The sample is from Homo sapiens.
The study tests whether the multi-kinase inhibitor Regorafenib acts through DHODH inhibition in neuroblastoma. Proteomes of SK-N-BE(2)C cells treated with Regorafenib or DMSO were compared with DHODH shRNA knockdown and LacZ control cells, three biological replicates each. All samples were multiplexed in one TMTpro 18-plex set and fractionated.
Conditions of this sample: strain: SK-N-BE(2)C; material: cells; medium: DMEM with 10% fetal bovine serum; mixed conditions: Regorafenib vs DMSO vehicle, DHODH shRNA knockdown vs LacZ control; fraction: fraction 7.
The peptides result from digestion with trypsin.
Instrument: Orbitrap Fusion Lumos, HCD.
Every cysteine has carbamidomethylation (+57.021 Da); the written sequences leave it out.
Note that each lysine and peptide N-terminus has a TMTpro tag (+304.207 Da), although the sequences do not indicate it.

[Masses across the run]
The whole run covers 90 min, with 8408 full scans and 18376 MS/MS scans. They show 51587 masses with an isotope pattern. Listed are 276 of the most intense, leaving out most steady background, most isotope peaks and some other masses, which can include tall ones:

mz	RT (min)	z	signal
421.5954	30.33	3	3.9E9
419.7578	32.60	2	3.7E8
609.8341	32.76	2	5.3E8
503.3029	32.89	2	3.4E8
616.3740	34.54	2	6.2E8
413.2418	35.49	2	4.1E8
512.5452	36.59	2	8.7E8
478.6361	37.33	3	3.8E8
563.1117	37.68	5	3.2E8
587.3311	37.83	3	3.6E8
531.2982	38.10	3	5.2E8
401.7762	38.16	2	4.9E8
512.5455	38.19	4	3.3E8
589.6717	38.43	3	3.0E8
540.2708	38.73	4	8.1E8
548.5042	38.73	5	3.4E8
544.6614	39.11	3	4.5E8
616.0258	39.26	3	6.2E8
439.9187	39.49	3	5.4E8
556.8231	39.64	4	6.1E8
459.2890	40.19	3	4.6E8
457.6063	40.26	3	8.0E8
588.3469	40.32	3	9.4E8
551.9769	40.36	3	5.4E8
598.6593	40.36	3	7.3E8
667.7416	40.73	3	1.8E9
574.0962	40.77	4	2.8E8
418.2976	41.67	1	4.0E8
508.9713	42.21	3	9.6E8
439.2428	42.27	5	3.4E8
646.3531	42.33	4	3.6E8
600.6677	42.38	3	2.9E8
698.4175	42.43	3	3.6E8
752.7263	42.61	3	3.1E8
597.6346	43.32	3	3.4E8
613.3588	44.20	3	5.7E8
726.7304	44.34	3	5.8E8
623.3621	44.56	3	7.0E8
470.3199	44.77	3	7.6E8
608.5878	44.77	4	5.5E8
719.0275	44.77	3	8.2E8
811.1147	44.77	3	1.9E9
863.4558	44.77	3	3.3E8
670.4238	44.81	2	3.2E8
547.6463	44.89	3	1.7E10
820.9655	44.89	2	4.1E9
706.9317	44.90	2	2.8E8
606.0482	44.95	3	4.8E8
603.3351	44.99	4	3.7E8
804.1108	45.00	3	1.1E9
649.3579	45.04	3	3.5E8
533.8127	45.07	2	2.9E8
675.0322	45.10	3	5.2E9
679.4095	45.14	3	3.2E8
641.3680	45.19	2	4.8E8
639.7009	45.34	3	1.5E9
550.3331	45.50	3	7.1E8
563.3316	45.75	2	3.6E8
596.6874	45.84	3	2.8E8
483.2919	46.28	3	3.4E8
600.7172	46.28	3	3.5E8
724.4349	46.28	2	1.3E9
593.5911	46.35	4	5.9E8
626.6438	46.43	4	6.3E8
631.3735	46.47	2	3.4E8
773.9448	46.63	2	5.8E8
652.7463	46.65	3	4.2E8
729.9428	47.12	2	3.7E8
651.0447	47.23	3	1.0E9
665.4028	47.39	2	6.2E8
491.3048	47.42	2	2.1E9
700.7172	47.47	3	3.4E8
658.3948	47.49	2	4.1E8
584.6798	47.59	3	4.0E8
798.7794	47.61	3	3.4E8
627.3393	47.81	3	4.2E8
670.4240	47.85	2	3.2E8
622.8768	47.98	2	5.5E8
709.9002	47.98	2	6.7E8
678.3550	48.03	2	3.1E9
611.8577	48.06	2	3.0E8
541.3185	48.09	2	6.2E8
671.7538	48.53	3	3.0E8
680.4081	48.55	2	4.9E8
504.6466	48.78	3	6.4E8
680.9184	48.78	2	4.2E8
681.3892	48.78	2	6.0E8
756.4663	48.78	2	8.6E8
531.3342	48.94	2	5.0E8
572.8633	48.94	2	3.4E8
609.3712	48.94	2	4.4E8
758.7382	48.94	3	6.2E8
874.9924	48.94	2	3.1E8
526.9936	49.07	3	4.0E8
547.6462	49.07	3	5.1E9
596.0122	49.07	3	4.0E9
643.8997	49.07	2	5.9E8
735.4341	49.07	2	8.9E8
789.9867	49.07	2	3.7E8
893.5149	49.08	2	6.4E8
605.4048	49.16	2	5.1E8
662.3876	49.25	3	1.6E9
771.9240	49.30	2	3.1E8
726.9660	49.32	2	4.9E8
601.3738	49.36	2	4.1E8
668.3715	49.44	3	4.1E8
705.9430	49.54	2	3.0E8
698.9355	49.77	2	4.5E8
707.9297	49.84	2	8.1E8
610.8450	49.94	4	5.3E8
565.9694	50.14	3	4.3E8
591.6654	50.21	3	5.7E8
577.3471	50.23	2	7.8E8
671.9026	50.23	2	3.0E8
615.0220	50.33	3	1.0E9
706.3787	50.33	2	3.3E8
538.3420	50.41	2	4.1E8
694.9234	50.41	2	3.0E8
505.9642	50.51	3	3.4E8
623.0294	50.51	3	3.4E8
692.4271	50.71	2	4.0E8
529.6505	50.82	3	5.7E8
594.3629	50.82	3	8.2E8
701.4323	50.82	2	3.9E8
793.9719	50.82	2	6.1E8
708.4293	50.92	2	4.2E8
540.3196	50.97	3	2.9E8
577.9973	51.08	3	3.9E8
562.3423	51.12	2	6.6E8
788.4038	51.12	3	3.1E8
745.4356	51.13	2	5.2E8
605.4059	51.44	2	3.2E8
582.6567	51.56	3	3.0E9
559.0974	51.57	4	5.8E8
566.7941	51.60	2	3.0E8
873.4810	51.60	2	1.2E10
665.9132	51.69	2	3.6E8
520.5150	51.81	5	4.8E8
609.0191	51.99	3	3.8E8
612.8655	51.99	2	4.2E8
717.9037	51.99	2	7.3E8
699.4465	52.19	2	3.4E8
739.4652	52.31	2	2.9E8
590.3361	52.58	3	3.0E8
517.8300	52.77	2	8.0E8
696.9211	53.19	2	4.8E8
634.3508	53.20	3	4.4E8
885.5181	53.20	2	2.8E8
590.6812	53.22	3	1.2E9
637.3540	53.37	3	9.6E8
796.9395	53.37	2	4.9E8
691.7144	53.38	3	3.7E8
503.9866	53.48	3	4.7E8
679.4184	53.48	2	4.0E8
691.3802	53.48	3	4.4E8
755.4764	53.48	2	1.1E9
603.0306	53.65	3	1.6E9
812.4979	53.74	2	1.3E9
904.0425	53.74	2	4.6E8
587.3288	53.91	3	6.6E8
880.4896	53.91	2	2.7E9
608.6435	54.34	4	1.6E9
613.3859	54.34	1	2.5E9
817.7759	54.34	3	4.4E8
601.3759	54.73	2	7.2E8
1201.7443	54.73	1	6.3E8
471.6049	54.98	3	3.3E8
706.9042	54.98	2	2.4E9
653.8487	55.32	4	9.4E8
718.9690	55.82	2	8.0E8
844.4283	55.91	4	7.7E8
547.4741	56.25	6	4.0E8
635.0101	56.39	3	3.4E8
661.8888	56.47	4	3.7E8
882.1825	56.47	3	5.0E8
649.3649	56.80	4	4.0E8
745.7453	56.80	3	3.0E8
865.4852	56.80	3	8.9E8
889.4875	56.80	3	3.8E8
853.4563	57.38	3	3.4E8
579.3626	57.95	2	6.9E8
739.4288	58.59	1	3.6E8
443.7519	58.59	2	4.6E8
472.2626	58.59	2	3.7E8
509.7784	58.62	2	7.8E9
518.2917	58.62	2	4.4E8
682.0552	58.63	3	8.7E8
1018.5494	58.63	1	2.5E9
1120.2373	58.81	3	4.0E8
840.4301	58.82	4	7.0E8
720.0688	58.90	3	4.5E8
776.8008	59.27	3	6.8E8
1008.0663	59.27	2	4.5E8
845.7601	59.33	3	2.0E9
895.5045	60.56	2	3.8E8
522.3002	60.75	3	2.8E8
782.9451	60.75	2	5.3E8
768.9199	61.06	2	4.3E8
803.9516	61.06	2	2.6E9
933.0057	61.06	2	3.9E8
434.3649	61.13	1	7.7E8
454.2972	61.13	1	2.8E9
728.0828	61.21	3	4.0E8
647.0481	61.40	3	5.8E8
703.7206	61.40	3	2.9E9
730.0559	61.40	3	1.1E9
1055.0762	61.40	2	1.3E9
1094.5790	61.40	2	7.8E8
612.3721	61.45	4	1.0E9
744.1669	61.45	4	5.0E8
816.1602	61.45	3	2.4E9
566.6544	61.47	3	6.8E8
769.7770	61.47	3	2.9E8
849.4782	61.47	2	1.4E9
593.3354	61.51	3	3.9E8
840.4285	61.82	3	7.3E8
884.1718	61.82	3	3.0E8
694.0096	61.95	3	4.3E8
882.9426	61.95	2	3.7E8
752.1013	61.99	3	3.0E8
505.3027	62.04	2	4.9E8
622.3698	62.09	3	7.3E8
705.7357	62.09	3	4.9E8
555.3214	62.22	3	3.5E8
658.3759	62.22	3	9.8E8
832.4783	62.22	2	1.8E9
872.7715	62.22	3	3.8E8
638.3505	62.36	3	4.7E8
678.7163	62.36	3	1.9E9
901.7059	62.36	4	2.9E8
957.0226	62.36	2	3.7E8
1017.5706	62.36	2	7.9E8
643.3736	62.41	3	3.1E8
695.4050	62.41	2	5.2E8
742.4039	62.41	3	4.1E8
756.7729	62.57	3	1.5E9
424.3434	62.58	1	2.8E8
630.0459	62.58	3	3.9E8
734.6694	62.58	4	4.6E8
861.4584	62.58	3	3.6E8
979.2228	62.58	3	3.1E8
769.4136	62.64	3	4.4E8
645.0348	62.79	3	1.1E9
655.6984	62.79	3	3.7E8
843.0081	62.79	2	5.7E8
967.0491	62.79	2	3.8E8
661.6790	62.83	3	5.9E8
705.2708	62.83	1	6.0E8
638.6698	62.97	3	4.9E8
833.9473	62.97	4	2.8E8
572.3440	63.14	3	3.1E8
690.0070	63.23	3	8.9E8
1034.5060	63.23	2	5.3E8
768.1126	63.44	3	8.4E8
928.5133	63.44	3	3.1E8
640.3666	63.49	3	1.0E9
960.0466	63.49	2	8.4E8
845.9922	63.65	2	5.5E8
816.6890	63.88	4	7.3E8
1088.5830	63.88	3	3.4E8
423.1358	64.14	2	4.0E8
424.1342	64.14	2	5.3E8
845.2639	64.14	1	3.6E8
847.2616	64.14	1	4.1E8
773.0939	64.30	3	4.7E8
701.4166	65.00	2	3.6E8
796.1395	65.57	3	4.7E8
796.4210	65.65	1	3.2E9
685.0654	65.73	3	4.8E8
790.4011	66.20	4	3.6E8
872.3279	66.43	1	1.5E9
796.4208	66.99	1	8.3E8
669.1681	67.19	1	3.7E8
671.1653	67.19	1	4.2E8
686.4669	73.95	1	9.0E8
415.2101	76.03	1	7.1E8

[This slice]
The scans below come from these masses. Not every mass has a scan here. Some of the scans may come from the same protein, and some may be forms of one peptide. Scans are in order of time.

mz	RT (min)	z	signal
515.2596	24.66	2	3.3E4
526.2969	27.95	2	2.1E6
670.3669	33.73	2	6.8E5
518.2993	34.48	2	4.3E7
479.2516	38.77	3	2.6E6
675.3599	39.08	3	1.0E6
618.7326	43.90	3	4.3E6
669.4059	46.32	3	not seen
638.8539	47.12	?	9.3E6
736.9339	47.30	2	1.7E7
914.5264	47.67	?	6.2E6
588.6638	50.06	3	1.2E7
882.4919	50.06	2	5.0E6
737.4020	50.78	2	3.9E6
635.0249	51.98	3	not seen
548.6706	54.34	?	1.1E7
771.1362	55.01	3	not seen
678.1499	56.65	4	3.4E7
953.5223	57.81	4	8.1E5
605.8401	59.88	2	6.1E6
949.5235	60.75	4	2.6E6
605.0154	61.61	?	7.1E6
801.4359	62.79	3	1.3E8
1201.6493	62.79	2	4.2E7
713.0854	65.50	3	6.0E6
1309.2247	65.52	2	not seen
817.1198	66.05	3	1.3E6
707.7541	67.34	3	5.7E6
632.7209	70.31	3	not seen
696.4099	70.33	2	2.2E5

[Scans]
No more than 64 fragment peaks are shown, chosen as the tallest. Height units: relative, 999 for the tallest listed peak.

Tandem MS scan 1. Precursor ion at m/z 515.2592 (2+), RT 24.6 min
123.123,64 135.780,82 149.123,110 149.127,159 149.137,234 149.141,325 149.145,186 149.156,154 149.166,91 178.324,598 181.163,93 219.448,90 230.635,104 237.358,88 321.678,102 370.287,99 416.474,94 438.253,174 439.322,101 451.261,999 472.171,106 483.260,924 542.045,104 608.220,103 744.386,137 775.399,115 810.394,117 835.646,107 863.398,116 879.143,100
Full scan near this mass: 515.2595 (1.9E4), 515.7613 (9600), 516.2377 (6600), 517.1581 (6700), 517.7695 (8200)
Match: no confident match

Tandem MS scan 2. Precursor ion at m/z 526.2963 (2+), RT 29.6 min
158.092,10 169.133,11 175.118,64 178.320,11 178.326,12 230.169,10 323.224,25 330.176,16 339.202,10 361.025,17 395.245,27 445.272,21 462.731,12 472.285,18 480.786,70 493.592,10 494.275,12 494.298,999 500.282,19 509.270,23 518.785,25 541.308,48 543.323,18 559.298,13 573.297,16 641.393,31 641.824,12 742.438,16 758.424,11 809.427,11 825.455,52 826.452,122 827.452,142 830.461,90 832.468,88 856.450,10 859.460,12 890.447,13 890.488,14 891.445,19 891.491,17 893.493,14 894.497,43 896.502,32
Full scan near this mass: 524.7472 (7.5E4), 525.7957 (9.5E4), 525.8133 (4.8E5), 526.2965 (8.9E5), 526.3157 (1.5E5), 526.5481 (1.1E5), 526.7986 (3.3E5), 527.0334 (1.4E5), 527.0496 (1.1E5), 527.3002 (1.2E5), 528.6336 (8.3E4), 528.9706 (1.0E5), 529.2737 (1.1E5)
Match: GM(ox)PVTAR - fairly confident
Protein: Peroxiredoxin-6 (PRDX6, P30041)
Assignments: {"precursor-CH4SO(2+)": 494.298, "y1": 175.118, "b4-CH4SO": 641.393, "b2": 509.270, "b2-CH4SO": 445.272, "y5": 543.323, "y3-NH3": 330.176, "b5-CH4SO": 742.438, "b6-H2O": 859.460, "y1-NH3": 158.092}

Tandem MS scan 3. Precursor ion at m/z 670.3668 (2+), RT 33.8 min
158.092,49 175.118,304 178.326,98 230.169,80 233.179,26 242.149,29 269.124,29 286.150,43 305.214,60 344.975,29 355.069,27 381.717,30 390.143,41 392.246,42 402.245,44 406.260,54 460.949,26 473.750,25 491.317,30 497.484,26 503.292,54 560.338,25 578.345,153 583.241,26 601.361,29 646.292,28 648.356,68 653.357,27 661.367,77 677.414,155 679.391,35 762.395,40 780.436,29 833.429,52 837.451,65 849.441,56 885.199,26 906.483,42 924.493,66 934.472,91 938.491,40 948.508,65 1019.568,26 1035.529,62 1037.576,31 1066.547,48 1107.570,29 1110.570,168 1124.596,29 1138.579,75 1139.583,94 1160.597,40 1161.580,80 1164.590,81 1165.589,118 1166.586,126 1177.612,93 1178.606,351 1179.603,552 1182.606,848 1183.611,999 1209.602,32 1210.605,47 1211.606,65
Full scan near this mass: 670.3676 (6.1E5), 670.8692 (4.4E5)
Match: TTAVCTQVR - confident
Protein: Pseudouridylate synthase TRUB2, mitochondrial (TRUB2, O95900)
Assignments: {"y1": 175.118, "b4": 677.414, "b3": 578.345, "y8": 934.472, "precursor-H2O(2+)": 661.367, "b5": 837.451, "whole tag": 305.214, "b1": 406.260, "y4": 503.292, "y7": 833.429, "y1-NH3": 158.092, "b7": 1066.547, "y3": 402.245, "CTQ internal": 390.143, "y6": 762.395, "b6": 938.491, "y5-NH3": 646.292, "b3-H2O": 560.338}
Likely also present: SVSTTGSLQR/2 at m/z 670.38, with b2 491.317, b4 679.391, b5 780.436, y8 849.441, b7 924.493, y9 948.508, b8 1037.576

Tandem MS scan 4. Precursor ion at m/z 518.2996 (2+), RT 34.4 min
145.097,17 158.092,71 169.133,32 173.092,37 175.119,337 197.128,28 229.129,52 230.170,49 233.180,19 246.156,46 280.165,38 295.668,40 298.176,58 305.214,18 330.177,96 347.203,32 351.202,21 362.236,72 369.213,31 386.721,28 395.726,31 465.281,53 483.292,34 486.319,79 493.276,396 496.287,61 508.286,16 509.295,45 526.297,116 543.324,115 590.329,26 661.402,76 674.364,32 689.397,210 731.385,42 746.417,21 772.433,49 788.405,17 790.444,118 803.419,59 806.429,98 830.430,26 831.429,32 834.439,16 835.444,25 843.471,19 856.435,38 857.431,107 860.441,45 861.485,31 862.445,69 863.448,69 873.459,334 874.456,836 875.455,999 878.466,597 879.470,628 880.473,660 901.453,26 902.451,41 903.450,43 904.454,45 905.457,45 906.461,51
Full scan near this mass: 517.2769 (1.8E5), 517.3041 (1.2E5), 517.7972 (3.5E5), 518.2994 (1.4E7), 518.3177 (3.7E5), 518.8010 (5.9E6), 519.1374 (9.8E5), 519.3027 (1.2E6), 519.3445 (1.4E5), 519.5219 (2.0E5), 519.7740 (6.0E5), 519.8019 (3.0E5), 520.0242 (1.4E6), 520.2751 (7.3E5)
Compared with scan 2, this peptide measures about 15.99 Da lighter. The peaks in common include scan 2's y1 and y5. Moved by the same mass: that scan's b2 to 493.276.
Match: GMPVTAR - confident
Protein: Peroxiredoxin-6 (PRDX6, P30041)
Assignments: {"b2": 493.276, "y1": 175.119, "b4": 689.397, "b5": 790.444, "y5-NH3": 526.297, "y5": 543.324, "y3-NH3": 330.177, "a4": 661.402, "b1": 362.236, "y1-NH3": 158.092, "PVT internal": 298.176, "a2": 465.281, "y2-NH3": 229.129, "b5-H2O": 772.433, "y2": 246.156, "precursor-H2O(2+)": 509.295, "PVT-H2O internal": 280.165, "y6": 674.364, "y3": 347.203, "PVTA internal": 369.213, "b6": 861.485, "b3": 590.329, "b6-H2O": 843.471, "whole tag": 305.214}

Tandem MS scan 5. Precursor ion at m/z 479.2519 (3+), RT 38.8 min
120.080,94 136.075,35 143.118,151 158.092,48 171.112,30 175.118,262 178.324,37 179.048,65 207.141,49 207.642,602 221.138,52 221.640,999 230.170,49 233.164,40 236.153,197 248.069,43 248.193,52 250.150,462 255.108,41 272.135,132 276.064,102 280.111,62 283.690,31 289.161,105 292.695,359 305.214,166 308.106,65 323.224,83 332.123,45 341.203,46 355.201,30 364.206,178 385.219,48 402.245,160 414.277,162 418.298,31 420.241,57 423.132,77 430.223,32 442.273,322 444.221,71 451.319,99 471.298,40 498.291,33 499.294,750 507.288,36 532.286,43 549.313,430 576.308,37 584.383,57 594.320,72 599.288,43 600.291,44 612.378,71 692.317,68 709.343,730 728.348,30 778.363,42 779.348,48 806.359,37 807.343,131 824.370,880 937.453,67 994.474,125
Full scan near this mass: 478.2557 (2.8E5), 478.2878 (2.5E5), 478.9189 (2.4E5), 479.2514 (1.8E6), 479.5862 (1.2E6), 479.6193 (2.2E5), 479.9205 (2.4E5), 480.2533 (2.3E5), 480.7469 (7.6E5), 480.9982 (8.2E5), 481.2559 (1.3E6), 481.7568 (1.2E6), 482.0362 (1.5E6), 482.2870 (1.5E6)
Match: HGIN(deam)CFINR - confident
Protein: T-complex protein 1 subunit beta (CCT2, P78371)
Assignments: {"b1(2+)": 221.640, "y6": 824.370, "b2": 499.294, "y5": 709.343, "b2(2+)": 250.150, "y4": 549.313, "b1": 442.273, "y1": 175.118, "b4(2+)": 364.206, "whole tag": 305.214, "a1": 414.277, "y3": 402.245, "GI-CO internal": 143.118, "y2-NH3": 272.135, "y6-NH3": 807.343, "y8": 994.474, "y2": 289.161, "N(deam)C internal": 276.064, "Imm-F": 120.080, "N(deam)CF internal": 423.132, "b3": 612.378, "b5(2+)": 444.221, "y5-NH3": 692.317, "y7": 937.453, "CF internal": 308.106, "CF-CO internal": 280.111, "a3": 584.383, "y1-NH3": 158.092, "y3-NH3": 385.219, "N(deam)C-CO internal": 248.069, "y4-NH3": 532.286, "a2": 471.298, "b4-H2O(2+)": 355.201, "GI internal": 171.112}

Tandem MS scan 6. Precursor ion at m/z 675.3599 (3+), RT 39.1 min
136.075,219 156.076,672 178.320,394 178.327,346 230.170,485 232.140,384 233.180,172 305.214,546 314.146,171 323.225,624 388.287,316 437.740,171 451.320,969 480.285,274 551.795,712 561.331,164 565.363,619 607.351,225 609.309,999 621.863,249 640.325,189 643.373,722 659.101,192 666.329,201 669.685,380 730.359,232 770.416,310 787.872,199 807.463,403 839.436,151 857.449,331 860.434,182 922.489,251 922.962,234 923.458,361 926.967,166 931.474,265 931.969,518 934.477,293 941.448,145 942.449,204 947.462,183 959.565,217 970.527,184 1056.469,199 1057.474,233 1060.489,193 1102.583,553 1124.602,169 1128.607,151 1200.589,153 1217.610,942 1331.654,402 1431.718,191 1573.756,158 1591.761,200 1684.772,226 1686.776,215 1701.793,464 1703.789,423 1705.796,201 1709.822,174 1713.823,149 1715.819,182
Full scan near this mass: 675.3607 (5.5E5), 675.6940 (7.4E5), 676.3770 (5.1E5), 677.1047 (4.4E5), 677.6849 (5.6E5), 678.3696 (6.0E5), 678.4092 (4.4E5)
Match: RYYSIDDNQNK - confident
Protein: Nuclear receptor coactivator 7 (NCOA7, Q8NI08)
Assignments: {"b7(2+)": 609.309, "y1": 451.320, "b7": 1217.610, "b6(2+)": 551.795, "y2": 565.363, "b6": 1102.583, "whole tag": 305.214, "y4": 807.463, "b8": 1331.654, "precursor-NH3(3+)": 669.685, "b4-NH3": 857.449, "b3-NH3": 770.416, "y5": 922.489, "b9(2+)": 730.359, "b2-NH3": 607.351, "Imm-Y": 136.075, "b8(2+)": 666.329, "b5-NH3": 970.527, "b4(2+)": 437.740, "b10": 1573.756, "b7-NH3": 1200.589}

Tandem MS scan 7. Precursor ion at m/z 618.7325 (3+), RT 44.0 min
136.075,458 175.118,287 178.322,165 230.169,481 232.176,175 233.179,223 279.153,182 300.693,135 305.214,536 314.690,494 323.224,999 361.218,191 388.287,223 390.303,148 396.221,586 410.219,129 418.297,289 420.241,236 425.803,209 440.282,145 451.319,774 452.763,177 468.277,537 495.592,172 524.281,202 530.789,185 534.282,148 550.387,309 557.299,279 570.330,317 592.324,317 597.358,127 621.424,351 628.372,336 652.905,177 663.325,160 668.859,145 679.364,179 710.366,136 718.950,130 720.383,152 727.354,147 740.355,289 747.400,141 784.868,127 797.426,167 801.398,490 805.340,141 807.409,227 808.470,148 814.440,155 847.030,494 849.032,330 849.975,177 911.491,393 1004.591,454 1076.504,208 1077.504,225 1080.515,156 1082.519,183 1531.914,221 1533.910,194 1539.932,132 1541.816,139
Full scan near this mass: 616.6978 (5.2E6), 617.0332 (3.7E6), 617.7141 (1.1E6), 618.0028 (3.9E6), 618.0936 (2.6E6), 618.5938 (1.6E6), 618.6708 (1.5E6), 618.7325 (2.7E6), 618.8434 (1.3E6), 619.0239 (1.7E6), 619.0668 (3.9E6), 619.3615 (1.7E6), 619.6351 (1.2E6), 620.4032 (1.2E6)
Match: IKPVEEVK - confident
Protein: Uncharacterized protein C1orf21 (C1orf21, Q9H246)
Assignments: {"y1": 451.319, "y4-NH3(2+)": 396.221, "whole tag": 305.214, "y6": 1004.591, "y2": 550.387, "b1": 418.297, "b2(2+)": 425.803, "b6(2+)": 652.905, "y4": 808.470, "a1": 390.303, "y7(2+)": 718.950}

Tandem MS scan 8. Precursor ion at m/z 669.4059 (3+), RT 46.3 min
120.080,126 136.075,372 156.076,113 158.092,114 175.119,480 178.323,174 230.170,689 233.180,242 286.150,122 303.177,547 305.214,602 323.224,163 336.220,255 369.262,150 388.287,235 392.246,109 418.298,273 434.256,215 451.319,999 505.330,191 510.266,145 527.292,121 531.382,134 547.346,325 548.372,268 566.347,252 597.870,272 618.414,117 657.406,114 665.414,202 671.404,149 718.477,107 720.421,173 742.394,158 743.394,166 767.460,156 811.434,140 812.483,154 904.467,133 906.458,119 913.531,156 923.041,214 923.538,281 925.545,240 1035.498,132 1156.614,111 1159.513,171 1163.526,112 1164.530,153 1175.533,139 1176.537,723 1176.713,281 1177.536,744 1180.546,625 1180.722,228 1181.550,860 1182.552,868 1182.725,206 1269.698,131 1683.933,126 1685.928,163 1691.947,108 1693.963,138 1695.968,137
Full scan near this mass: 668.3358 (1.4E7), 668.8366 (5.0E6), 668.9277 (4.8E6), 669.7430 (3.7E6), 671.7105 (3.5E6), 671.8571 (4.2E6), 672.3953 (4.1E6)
Match: KINETFVDK - confident
Protein: Peptidyl-prolyl cis-trans isomerase-like 4 (PPIL4, Q8WUA2)
Assignments: {"y1": 451.319, "whole tag": 305.214, "b4(2+)": 547.346, "b5-H2O": 1176.713, "b5(2+)": 597.870, "y2": 566.347, "y3": 665.414, "y5": 913.531, "y4": 812.483, "b1(2+)": 369.262, "b6(2+)": 671.404, "y8": 1269.698, "Imm-F": 120.080, "y7": 1156.614}

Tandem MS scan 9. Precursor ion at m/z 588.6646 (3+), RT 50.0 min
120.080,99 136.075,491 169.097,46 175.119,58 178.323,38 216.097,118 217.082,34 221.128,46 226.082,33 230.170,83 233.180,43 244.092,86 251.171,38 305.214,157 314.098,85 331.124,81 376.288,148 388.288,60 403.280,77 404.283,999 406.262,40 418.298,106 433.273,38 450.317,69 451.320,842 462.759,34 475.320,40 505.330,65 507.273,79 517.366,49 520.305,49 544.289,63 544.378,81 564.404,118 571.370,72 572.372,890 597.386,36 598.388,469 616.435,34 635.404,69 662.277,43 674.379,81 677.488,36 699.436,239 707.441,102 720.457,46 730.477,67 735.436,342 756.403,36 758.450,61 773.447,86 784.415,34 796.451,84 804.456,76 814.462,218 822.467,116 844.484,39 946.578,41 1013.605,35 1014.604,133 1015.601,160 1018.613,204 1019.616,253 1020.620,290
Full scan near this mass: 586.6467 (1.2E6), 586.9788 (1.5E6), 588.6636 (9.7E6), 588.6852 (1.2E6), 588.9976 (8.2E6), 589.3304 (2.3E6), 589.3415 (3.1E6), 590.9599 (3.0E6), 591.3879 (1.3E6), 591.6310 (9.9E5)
Match: VPAYSQDTFK - confident
Protein: Dolichyl-diphosphooligosaccharide--protein glycosyltransferase subunit 1 (RPN1, P04843)
Assignments: {"b1": 404.283, "b3": 572.372, "y1": 451.320, "Imm-Y": 136.075, "y2": 598.388, "b4": 735.436, "y3": 699.436, "y4": 814.462, "whole tag": 305.214, "a1": 376.288, "SQ internal": 216.097, "b5": 822.467, "a4": 707.441, "Imm-F": 120.080, "QD internal": 244.092, "y4-H2O": 796.451, "SQD internal": 331.124, "a3": 544.378, "b5-H2O": 804.456, "PA internal": 169.097, "PAYSQD internal": 662.277, "y5-H2O(2+)": 462.759, "DT internal": 217.082}

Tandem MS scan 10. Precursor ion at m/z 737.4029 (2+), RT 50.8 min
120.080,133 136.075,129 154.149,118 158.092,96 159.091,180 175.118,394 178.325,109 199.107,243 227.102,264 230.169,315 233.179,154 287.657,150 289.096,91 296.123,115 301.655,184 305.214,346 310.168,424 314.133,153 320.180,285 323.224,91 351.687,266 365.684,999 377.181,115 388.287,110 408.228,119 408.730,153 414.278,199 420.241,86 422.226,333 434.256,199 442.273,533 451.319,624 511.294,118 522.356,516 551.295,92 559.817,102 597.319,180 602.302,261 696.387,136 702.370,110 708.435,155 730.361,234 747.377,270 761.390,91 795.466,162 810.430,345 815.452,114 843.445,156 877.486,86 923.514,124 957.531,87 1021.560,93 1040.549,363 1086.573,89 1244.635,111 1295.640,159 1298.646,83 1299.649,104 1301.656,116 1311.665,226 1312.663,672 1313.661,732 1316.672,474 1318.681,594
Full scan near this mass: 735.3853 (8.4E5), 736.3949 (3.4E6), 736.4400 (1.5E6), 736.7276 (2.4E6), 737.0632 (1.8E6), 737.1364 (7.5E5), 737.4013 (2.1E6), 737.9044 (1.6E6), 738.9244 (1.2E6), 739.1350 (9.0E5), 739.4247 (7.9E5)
Match: EYVNIQTFR - confident
Protein: Inositol polyphosphate 5-phosphatase OCRL (OCRL, Q01968)
Assignments: {"y1": 175.118, "y8": 1040.549, "whole tag": 305.214, "b4": 810.430, "b1": 434.256, "b2": 597.319, "b3": 696.387, "Imm-F": 120.080, "Imm-Y": 136.075, "b5": 923.514, "y1-NH3": 158.092, "y4": 551.295, "y6-NH3": 761.390, "y7": 877.486}
Likely also present: HCQLLETPESWAK/3 at m/z 736.39, with y1 451.319, y2 522.356, b2 602.302, y3 708.435, b3 730.361, y4 795.466, b4 843.445, y6 1021.560

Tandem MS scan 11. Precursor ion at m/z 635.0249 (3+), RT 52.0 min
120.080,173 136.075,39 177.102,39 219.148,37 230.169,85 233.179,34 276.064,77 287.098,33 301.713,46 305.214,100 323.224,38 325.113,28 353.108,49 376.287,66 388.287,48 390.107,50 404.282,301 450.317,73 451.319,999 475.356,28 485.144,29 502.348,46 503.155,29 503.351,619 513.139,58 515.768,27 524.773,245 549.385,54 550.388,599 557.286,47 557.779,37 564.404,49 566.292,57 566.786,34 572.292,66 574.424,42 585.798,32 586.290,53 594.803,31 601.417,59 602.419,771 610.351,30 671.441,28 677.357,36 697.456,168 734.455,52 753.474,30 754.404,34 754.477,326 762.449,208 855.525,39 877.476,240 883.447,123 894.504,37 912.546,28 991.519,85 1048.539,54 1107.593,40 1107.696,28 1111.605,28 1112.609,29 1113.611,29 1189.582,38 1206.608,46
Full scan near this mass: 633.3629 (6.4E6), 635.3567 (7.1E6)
Match: VVVCDNGTGFVK - confident
Protein: Actin-related protein 2 (ACTR2, P61160)
Assignments: {"y1": 451.319, "b3": 602.419, "b2": 503.351, "y2": 550.388, "y4": 754.477, "b1": 404.282, "b5": 877.476, "b4": 762.449, "Imm-F": 120.080, "y3": 697.456, "whole tag": 305.214, "b6": 991.519, "CD internal": 276.064, "a1": 376.287, "b7": 1048.539, "a4": 734.455, "CDN internal": 390.107, "b9": 1206.608, "a3": 574.424, "y5": 855.525, "b9-NH3": 1189.582, "DNG internal": 287.098, "y6": 912.546, "a2": 475.356}

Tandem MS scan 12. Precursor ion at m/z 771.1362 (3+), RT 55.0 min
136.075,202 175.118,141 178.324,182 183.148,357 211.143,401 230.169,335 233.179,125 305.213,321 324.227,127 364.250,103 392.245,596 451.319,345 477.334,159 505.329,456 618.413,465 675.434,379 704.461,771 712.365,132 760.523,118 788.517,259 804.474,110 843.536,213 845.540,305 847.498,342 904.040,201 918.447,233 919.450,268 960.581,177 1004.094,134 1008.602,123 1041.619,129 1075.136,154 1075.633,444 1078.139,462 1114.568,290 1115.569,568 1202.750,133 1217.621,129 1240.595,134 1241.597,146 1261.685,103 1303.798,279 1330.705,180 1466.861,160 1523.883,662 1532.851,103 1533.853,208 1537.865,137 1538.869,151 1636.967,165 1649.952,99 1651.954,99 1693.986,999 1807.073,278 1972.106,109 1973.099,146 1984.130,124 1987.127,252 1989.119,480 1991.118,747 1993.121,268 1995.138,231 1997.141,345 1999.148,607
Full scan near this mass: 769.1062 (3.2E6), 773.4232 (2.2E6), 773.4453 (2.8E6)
Match: SLIGLGYTQTLRPGVK - confident
Protein: Non-selective voltage-gated ion channel VDAC3 (VDAC3, Q9Y277)
Assignments: {"y13": 1693.986, "y4": 704.461, "y11": 1523.883, "b1": 392.245, "b3": 618.413, "b2": 505.329, "b4": 675.434, "y1": 451.319, "y13(2+)": 847.498, "whole tag": 305.213, "b6": 845.540, "y9": 1303.798, "y14": 1807.073, "b5": 788.517, "y5-NH3": 843.536, "Imm-Y": 136.075, "y14(2+)": 904.040, "y15(2+)": 960.581, "y12": 1636.967, "y10": 1466.861, "a2": 477.334, "y8": 1202.750, "b7": 1008.602, "a5": 760.523, "b12(2+)": 804.474, "a1": 364.250}

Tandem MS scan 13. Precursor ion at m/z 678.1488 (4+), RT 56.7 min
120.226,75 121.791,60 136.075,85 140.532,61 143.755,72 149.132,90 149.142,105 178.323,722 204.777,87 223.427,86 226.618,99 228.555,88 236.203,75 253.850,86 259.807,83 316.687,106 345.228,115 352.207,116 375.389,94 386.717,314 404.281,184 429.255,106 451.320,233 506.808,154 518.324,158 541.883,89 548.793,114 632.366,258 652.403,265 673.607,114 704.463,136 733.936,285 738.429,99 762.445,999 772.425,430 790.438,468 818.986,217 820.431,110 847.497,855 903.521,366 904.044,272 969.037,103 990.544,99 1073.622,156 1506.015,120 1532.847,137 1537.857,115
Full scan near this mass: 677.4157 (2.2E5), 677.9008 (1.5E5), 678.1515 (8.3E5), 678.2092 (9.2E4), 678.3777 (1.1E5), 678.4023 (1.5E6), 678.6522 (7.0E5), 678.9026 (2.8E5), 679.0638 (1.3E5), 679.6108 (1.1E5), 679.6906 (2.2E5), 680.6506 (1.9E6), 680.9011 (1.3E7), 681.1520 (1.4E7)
Relative to scan 12, the neutral mass is about 398.18 Da heavier. Recurring here: that scan's y1, y4, y13(2+) and y14(2+). Moved by the same mass: scan 12's b1 to 790.438 (b5 here), b2 to 903.521 (b6 here), b4 to 1073.622 (b8 here).
Match: VNNASLIGLGYTQTLRPGVK - confident
Protein: Non-selective voltage-gated ion channel VDAC3 (VDAC3, Q9Y277)
Assignments: {"y11(2+)": 762.445, "y13(2+)": 847.497, "b5": 790.438, "b5-H2O": 772.425, "b6": 903.521, "y10(2+)": 733.936, "y14(2+)": 904.044, "y9(2+)": 652.403, "b3": 632.366, "y1": 451.320, "y12(2+)": 818.986, "b1": 404.281, "b2": 518.324, "b8": 1073.622, "y4": 704.463, "Imm-Y": 136.075}

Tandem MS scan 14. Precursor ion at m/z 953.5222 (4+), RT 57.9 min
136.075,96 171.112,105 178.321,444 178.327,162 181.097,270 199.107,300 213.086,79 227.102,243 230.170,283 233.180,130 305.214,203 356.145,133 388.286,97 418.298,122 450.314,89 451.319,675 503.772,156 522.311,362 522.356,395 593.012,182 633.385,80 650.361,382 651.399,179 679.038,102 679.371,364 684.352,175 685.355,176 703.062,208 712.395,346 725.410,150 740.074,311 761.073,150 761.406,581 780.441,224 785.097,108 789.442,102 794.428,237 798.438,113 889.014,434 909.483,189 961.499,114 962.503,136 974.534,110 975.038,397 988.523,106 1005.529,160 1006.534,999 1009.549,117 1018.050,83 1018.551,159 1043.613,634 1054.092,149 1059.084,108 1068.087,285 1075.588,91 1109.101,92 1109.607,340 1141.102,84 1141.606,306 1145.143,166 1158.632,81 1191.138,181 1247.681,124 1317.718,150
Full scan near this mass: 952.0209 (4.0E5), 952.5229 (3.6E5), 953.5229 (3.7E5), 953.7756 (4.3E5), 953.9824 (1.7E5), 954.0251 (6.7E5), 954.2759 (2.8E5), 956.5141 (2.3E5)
Match: RVATPVDWKDGDSVM(ox)VLPTIPEEEAK - confident
Protein: Peroxiredoxin-6 (PRDX6, P30041)
Assignments: {"y6": 1006.534, "y1": 451.319, "b7": 1043.613, "b15(3+)": 761.406, "b10(2+)": 889.014, "b12(2+)": 975.038, "y2": 522.356, "b12(3+)": 650.361, "b13(3+)": 679.371, "b7(2+)": 522.311, "b14(3+)": 712.395, "b15(2+)": 1141.606, "TP internal": 199.107, "b14(2+)": 1068.087, "TP-H2O internal": 181.097, "PE internal": 227.102, "b16(3+)": 794.428, "y4": 780.441, "whole tag": 305.214, "y5": 909.483, "b10(3+)": 593.012, "b16(2+)": 1191.138, "y3": 651.399, "b13(2+)": 1018.551, "y6(2+)": 503.772, "y9": 1317.718, "PEE internal": 356.145, "b17(2+)": 1247.681, "b13-H2O(2+)": 1009.549, "b14-H2O(2+)": 1059.084, "y6-H2O": 988.523, "VA internal": 171.112, "y3-H2O": 633.385}

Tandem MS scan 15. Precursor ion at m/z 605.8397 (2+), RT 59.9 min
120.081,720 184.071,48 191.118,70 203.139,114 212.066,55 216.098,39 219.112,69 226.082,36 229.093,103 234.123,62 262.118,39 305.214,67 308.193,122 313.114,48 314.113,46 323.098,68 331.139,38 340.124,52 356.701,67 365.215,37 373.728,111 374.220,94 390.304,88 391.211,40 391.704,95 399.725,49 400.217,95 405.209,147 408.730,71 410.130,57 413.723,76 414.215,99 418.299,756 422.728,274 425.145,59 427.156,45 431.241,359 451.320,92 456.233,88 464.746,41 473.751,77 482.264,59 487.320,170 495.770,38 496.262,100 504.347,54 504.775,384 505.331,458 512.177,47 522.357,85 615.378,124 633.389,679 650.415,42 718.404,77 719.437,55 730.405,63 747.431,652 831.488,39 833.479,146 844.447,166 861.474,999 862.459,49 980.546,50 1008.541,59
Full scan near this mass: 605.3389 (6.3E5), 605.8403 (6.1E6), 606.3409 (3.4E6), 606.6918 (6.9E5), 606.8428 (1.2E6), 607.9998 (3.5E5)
Match: LSQNNFAL - confident
Protein: Non-selective voltage-gated ion channel VDAC3 (VDAC3, Q9Y277)
Assignments: {"b5": 861.474, "b1": 418.299, "Imm-F": 120.081, "b3": 633.389, "b4": 747.431, "b2": 505.331, "b2-H2O": 487.320, "b5-NH3": 844.447, "a5": 833.479, "b3-H2O": 615.378, "y2": 203.139, "NN internal": 229.093, "a1": 390.304, "FA-CO internal": 191.118, "FA internal": 219.112, "whole tag": 305.214, "b4-NH3": 730.405, "NF-CO internal": 234.123, "b6": 1008.541, "a4": 719.437, "a6": 980.546, "NF internal": 262.118, "SQ internal": 216.098}

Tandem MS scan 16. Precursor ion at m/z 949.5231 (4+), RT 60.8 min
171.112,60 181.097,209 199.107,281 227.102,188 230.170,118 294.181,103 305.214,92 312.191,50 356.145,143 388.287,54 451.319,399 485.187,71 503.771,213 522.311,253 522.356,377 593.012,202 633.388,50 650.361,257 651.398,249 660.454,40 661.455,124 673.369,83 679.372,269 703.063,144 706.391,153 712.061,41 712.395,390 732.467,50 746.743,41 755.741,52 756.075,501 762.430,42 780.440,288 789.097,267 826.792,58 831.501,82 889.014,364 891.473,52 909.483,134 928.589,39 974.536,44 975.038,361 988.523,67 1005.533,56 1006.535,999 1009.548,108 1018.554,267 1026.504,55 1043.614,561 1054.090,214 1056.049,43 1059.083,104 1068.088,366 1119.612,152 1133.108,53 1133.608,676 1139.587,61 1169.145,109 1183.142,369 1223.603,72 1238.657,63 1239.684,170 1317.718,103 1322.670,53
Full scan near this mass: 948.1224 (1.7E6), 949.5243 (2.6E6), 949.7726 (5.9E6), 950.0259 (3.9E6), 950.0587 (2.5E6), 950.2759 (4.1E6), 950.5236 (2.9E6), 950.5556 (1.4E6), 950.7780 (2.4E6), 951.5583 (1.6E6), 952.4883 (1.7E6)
Relative to scan 14, this peptide measures about 16.00 Da lighter. The peaks in common include scan 14's y1, y2, y3, y4, y5, y6, y6(2+) and y9. Shifted by that mass, divided by the ion's charge: that scan's b15(2+) to 1133.608, b15(3+) to 756.075, b16(2+) to 1183.142, b16(3+) to 789.097, b17(2+) to 1239.684.
Match: RVATPVDWKDGDSVMVLPTIPEEEAK - confident
Protein: Peroxiredoxin-6 (PRDX6, P30041)
Assignments: {"y6": 1006.535, "b15(2+)": 1133.608, "b7": 1043.614, "b15(3+)": 756.075, "y1": 451.319, "b14(3+)": 712.395, "y2": 522.356, "b16(2+)": 1183.142, "b14(2+)": 1068.088, "b10(2+)": 889.014, "b12(2+)": 975.038, "y4": 780.440, "TP internal": 199.107, "b13(3+)": 679.372, "b16(3+)": 789.097, "b13(2+)": 1018.554, "b12(3+)": 650.361, "b7(2+)": 522.311, "y3": 651.398, "y6(2+)": 503.771, "TP-H2O internal": 181.097, "b10(3+)": 593.012, "PE internal": 227.102, "b17(2+)": 1239.684, "y7": 1119.612, "PEE internal": 356.145, "y5": 909.483, "b13-H2O(2+)": 1009.548, "b14-H2O(2+)": 1059.083, "y9": 1317.718, "LPT-H2O internal": 294.181, "whole tag": 305.214, "b9(2+)": 831.501, "PEEE internal": 485.187, "y6-H2O": 988.523, "VA internal": 171.112, "b17(3+)": 826.792, "y5-H2O": 891.473, "b4": 732.467, "LPT internal": 312.191, "y3-H2O": 633.388, "y4-H2O": 762.430, "b6": 928.589}

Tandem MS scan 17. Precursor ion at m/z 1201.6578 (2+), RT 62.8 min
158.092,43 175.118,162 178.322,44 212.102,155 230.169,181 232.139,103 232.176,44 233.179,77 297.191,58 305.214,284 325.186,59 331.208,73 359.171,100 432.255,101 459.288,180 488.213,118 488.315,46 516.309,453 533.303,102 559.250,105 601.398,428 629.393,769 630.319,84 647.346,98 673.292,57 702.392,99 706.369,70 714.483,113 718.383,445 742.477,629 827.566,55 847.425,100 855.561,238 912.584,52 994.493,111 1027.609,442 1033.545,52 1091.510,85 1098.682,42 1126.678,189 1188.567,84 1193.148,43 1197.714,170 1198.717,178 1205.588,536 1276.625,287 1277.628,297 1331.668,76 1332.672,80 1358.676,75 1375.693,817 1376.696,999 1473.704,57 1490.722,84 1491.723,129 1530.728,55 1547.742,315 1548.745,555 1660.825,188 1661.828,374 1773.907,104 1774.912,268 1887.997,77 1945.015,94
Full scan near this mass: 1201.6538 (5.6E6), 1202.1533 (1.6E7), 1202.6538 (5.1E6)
Match: PGGLLLGDVAPNFEANTTVGR - fairly confident
Protein: Peroxiredoxin-6 (PRDX6, P30041)
Assignments: {"y13+i": 1376.696, "y13": 1375.693, "b4": 629.393, "b5": 742.477, "y15+i": 1548.745, "y11": 1205.588, "b3": 516.309, "y7": 718.383, "b8": 1027.609, "a4": 601.398, "y16+i": 1661.828, "y15": 1547.742, "y12+i": 1277.628, "y12": 1276.625, "whole tag": 305.214, "b6": 855.561, "b9": 1126.678, "y16": 1660.825, "b2": 459.288, "b10+i": 1198.717, "b10": 1197.714, "y1": 175.118, "PN internal": 212.102, "y14+i": 1491.723, "PNFE internal": 488.213, "a5": 714.483, "y9": 994.493, "PNFEA internal": 559.250, "y17": 1773.907, "y2": 232.139, "y5": 533.303, "y4": 432.255, "y8": 847.425, "PNF internal": 359.171, "y6": 647.346, "y10-NH3": 1091.510, "y11-NH3": 1188.567, "y14": 1490.722, "y6-NH3": 630.319, "y13-NH3": 1358.676, "y3": 331.208, "y14-NH3": 1473.704, "PNFEAN internal": 673.292, "y15-NH3": 1530.728, "a6": 827.566, "b7": 912.584, "a3": 488.315, "y1-NH3": 158.092, "precursor-NH3(2+)": 1193.148, "a9": 1098.682}

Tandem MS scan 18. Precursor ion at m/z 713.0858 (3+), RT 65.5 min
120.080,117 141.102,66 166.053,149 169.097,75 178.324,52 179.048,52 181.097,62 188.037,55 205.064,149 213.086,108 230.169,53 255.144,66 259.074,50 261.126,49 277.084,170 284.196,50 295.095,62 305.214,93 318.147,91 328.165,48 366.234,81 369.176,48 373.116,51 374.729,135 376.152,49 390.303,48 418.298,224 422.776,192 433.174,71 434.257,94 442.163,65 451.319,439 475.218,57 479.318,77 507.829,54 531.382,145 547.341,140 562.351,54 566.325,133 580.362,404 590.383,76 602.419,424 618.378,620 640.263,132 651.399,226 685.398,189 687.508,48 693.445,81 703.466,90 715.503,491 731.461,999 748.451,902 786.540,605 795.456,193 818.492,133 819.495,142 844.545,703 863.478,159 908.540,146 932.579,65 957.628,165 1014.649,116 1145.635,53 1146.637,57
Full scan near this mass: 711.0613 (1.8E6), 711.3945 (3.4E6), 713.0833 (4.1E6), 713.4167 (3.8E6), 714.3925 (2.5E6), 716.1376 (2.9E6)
Match: ELAILLGM(ox)LDPAEK - confident
Protein: Peroxiredoxin-6 (PRDX6, P30041)
Assignments: {"b4": 731.461, "y4": 748.451, "b5": 844.545, "b3": 618.378, "y1": 451.319, "y2": 580.362, "y3": 651.399, "b6": 957.628, "y5": 863.478, "GM(ox) internal": 205.064, "b2": 547.341, "y4(2+)": 374.729, "b7": 1014.649, "DP internal": 213.086, "b1": 434.257, "whole tag": 305.214, "LGM(ox) internal": 318.147, "a4": 703.466, "a3": 590.383, "PA internal": 169.097, "GM(ox)LD internal": 433.174, "PA-CO internal": 141.102, "y2-H2O": 562.351, "LLG internal": 284.196, "M(ox)L internal": 261.126, "M(ox)LD internal": 376.152}

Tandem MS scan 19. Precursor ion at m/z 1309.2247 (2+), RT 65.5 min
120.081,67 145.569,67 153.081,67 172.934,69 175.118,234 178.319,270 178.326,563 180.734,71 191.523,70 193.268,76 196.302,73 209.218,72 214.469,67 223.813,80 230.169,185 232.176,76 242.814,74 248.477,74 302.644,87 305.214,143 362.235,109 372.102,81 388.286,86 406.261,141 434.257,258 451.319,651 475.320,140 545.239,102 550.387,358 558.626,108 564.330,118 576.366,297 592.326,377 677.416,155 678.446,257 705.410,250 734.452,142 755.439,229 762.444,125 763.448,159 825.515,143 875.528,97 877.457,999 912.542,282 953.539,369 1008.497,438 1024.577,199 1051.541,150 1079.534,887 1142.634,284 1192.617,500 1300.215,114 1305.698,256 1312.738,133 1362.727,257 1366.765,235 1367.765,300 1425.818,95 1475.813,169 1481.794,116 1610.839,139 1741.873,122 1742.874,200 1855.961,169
Match: EGTIGDMAILGITESFQVK - confident
Protein: T-complex protein 1 subunit beta (CCT2, P78371)
Assignments: {"b6": 877.457, "b8": 1079.534, "y1": 451.319, "b9": 1192.617, "b7": 1008.497, "b3": 592.326, "y2": 550.387, "y7": 1142.634, "y5": 912.542, "b1": 434.257, "b11": 1362.727, "y3": 678.446, "b10": 1305.698, "b4": 705.410, "b12": 1475.813, "a4": 677.416, "a8": 1051.541, "whole tag": 305.214, "y4": 825.515, "a1": 406.261, "y9": 1312.738, "a3": 564.330, "precursor-H2O(2+)": 1300.215, "y10": 1425.818, "Imm-F": 120.081}

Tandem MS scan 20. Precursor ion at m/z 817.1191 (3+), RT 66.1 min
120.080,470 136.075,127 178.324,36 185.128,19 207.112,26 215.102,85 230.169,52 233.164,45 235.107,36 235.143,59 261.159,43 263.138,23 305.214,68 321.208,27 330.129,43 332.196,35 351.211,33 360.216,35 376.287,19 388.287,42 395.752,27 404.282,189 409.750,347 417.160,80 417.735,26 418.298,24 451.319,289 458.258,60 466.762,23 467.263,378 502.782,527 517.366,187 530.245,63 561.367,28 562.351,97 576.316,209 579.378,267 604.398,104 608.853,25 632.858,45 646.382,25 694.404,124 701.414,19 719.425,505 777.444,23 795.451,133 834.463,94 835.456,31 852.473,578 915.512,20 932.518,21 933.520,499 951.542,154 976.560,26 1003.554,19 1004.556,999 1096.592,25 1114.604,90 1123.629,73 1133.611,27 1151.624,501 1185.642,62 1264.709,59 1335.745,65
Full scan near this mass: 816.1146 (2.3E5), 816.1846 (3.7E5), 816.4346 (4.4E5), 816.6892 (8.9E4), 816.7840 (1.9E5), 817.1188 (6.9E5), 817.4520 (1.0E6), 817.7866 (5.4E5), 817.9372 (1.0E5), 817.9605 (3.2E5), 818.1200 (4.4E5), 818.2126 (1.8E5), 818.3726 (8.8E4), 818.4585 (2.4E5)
Match: VLSDVDAFIAYVGTDQK - confident
Protein: Exportin-5 (XPO5, Q9HAV4)
Assignments: {"b7": 1004.556, "y5": 852.473, "b4": 719.425, "b8": 1151.624, "b6": 933.520, "Imm-F": 120.080, "y1": 451.319, "y2": 579.378, "b1": 404.282, "b2": 517.366, "y6": 951.542, "y4": 795.451, "Imm-Y": 136.075, "y3": 694.404, "b3": 604.398, "y2-NH3": 562.351, "y5-H2O": 834.463, "y7": 1114.604, "DV internal": 215.102, "SDVD internal": 417.160, "a8": 1123.629, "whole tag": 305.214, "b10": 1335.745, "y8": 1185.642, "b9": 1264.709, "YV-CO internal": 235.143, "FI-CO internal": 233.164, "FI internal": 261.159, "DVD internal": 330.129, "AY internal": 235.107, "AFI internal": 332.196, "y2-H2O": 561.367, "b8-H2O": 1133.611, "AY-CO internal": 207.112, "y5-H2O(2+)": 417.735, "a7": 976.560, "y7-H2O": 1096.592, "YV internal": 263.138, "y4-H2O": 777.444, "b6-H2O": 915.512, "a1": 376.287, "b4-H2O": 701.414, "IA internal": 185.128}

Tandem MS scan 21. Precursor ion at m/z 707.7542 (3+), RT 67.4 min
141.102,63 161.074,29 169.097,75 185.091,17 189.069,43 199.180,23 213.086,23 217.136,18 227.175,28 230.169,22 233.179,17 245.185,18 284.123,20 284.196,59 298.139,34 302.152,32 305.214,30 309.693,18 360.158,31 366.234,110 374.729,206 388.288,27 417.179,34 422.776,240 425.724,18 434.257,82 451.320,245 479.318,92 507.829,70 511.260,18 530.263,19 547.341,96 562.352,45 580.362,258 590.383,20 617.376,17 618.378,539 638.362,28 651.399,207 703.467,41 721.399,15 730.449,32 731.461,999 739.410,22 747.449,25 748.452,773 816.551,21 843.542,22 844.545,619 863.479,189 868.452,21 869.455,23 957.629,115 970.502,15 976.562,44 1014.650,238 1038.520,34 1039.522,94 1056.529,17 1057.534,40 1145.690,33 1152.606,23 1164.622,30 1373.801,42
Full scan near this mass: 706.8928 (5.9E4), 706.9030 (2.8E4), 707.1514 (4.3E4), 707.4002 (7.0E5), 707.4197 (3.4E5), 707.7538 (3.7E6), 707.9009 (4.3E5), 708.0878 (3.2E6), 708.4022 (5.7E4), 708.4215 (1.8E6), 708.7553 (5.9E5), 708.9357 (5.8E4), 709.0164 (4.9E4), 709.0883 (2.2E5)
Relative to scan 18, the neutral mass is about 15.99 Da lighter. Recurring here: that scan's b6, b7, y1, y2, y3, y4, y4(2+) and y5.
Match: ELAILLGMLDPAEK - confident
Protein: Peroxiredoxin-6 (PRDX6, P30041)
Assignments: {"b4": 731.461, "y4": 748.452, "b5": 844.545, "b3": 618.378, "y2": 580.362, "y1": 451.320, "b7": 1014.650, "y3": 651.399, "y4(2+)": 374.729, "y5": 863.479, "b6": 957.629, "b2": 547.341, "b1": 434.257, "PA internal": 169.097, "PA-CO internal": 141.102, "LLG internal": 284.196, "y2-H2O": 562.352, "y6": 976.562, "GM internal": 189.069, "b10": 1373.801, "a4": 703.467, "GMLD internal": 417.179, "PAE internal": 298.139, "b8": 1145.690, "LGM internal": 302.152, "MLD internal": 360.158, "whole tag": 305.214, "y8": 1164.622, "GM-CO internal": 161.074, "IL internal": 227.175, "DP internal": 213.086, "IL-CO internal": 199.180, "a5": 816.551, "DPA internal": 284.123, "a3": 590.383, "DP-CO internal": 185.091}

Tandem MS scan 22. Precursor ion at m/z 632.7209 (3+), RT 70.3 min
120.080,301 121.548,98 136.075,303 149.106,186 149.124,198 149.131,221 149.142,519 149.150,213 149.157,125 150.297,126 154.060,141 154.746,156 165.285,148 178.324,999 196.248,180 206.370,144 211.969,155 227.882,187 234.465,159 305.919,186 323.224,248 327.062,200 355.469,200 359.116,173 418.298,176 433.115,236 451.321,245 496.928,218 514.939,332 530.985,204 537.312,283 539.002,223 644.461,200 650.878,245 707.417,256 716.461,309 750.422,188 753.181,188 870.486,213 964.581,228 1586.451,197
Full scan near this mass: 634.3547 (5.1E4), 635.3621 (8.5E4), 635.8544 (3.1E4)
Match: no confident match

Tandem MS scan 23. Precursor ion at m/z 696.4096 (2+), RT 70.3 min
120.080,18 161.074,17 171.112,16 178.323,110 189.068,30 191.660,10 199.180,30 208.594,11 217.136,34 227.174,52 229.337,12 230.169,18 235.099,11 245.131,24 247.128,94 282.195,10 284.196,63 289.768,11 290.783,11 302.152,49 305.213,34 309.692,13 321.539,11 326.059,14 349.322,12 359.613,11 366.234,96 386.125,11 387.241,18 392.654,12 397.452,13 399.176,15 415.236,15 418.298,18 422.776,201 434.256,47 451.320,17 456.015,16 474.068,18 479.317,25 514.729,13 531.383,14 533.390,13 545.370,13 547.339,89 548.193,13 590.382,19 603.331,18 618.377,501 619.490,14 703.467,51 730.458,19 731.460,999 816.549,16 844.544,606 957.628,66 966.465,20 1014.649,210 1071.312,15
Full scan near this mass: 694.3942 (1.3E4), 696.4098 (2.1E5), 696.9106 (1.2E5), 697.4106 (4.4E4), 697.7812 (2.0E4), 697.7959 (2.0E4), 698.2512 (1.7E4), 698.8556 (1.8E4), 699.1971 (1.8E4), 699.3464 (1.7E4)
Against scan 21, the neutral mass is about 729.44 Da lighter. Recurring here: that scan's b1, b2, b3, b4, b5, b6 and b7. Moved by the same mass: scan 21's y6 to 247.128 (y2 here).
Match: ELAILLGMLD - confident
Protein: Peroxiredoxin-6 (PRDX6, P30041)
Assignments: {"b4": 731.460, "b5": 844.544, "b3": 618.377, "b7": 1014.649, "y2": 247.128, "b2": 547.339, "b6": 957.628, "LLG internal": 284.196, "IL internal": 227.174, "a4": 703.467, "LGM internal": 302.152, "b1": 434.256, "ML-CO internal": 217.136, "whole tag": 305.213, "IL-CO internal": 199.180, "GM internal": 189.068, "ML internal": 245.131, "a3": 590.382, "GM-CO internal": 161.074, "a5": 816.549, "LG internal": 171.112, "LLGM internal": 415.236}

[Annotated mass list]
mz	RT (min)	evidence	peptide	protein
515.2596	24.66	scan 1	unassigned	-
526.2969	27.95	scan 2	GM(ox)PVTAR	PRDX6
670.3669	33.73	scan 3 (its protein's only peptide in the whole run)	TTAVCTQVR	TRUB2 (rests on one peptide)
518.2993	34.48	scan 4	GMPVTAR	PRDX6
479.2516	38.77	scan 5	HGIN(deam)CFINR	CCT2
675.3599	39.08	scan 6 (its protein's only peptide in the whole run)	RYYSIDDNQNK	NCOA7 (rests on one peptide)
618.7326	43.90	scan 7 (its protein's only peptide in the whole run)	IKPVEEVK	C1orf21 (rests on one peptide)
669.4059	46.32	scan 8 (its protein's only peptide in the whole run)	KINETFVDK	PPIL4 (rests on one peptide)
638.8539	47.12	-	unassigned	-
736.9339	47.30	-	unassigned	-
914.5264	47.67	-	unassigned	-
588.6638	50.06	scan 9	VPAYSQDTFK	RPN1
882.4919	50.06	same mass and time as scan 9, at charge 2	VPAYSQDTFK	RPN1
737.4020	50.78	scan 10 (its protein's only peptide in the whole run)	EYVNIQTFR	OCRL (rests on one peptide)
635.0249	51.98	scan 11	VVVCDNGTGFVK	ACTR2
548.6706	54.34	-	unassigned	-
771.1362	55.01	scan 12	SLIGLGYTQTLRPGVK	VDAC3
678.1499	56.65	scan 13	VNNASLIGLGYTQTLRPGVK	VDAC3
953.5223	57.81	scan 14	RVATPVDWKDGDSVM(ox)VLPTIPEEEAK	PRDX6
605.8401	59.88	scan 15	LSQNNFAL	VDAC3
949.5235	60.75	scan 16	RVATPVDWKDGDSVMVLPTIPEEEAK	PRDX6
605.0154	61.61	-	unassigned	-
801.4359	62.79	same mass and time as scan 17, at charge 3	PGGLLLGDVAPNFEANTTVGR	PRDX6
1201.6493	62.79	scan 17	PGGLLLGDVAPNFEANTTVGR	PRDX6
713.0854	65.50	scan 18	ELAILLGM(ox)LDPAEK	PRDX6
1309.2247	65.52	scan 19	EGTIGDMAILGITESFQVK	CCT2
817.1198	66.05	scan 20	VLSDVDAFIAYVGTDQK	XPO5
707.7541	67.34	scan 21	ELAILLGMLDPAEK	PRDX6
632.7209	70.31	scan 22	unassigned	-
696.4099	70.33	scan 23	ELAILLGMLD	PRDX6

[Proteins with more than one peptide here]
- Scans 2, 4, 14, 16, 17, 18, 21 and 23: 5 peptides of Peroxiredoxin-6 (PRDX6, P30041). These scans cover residues 2-22, 109-122, 126-132 and 174-199 of its 224 residues.
- Scans 5 and 19: 2 peptides of T-complex protein 1 subunit beta (CCT2, P78371). These scans cover residues 285-293 and 482-500 of its 535 residues.
- Scans 12, 13 and 15: 3 peptides of Non-selective voltage-gated ion channel VDAC3 (VDAC3, Q9Y277). These scans cover residues 164-171 and 237-256 of its 283 residues.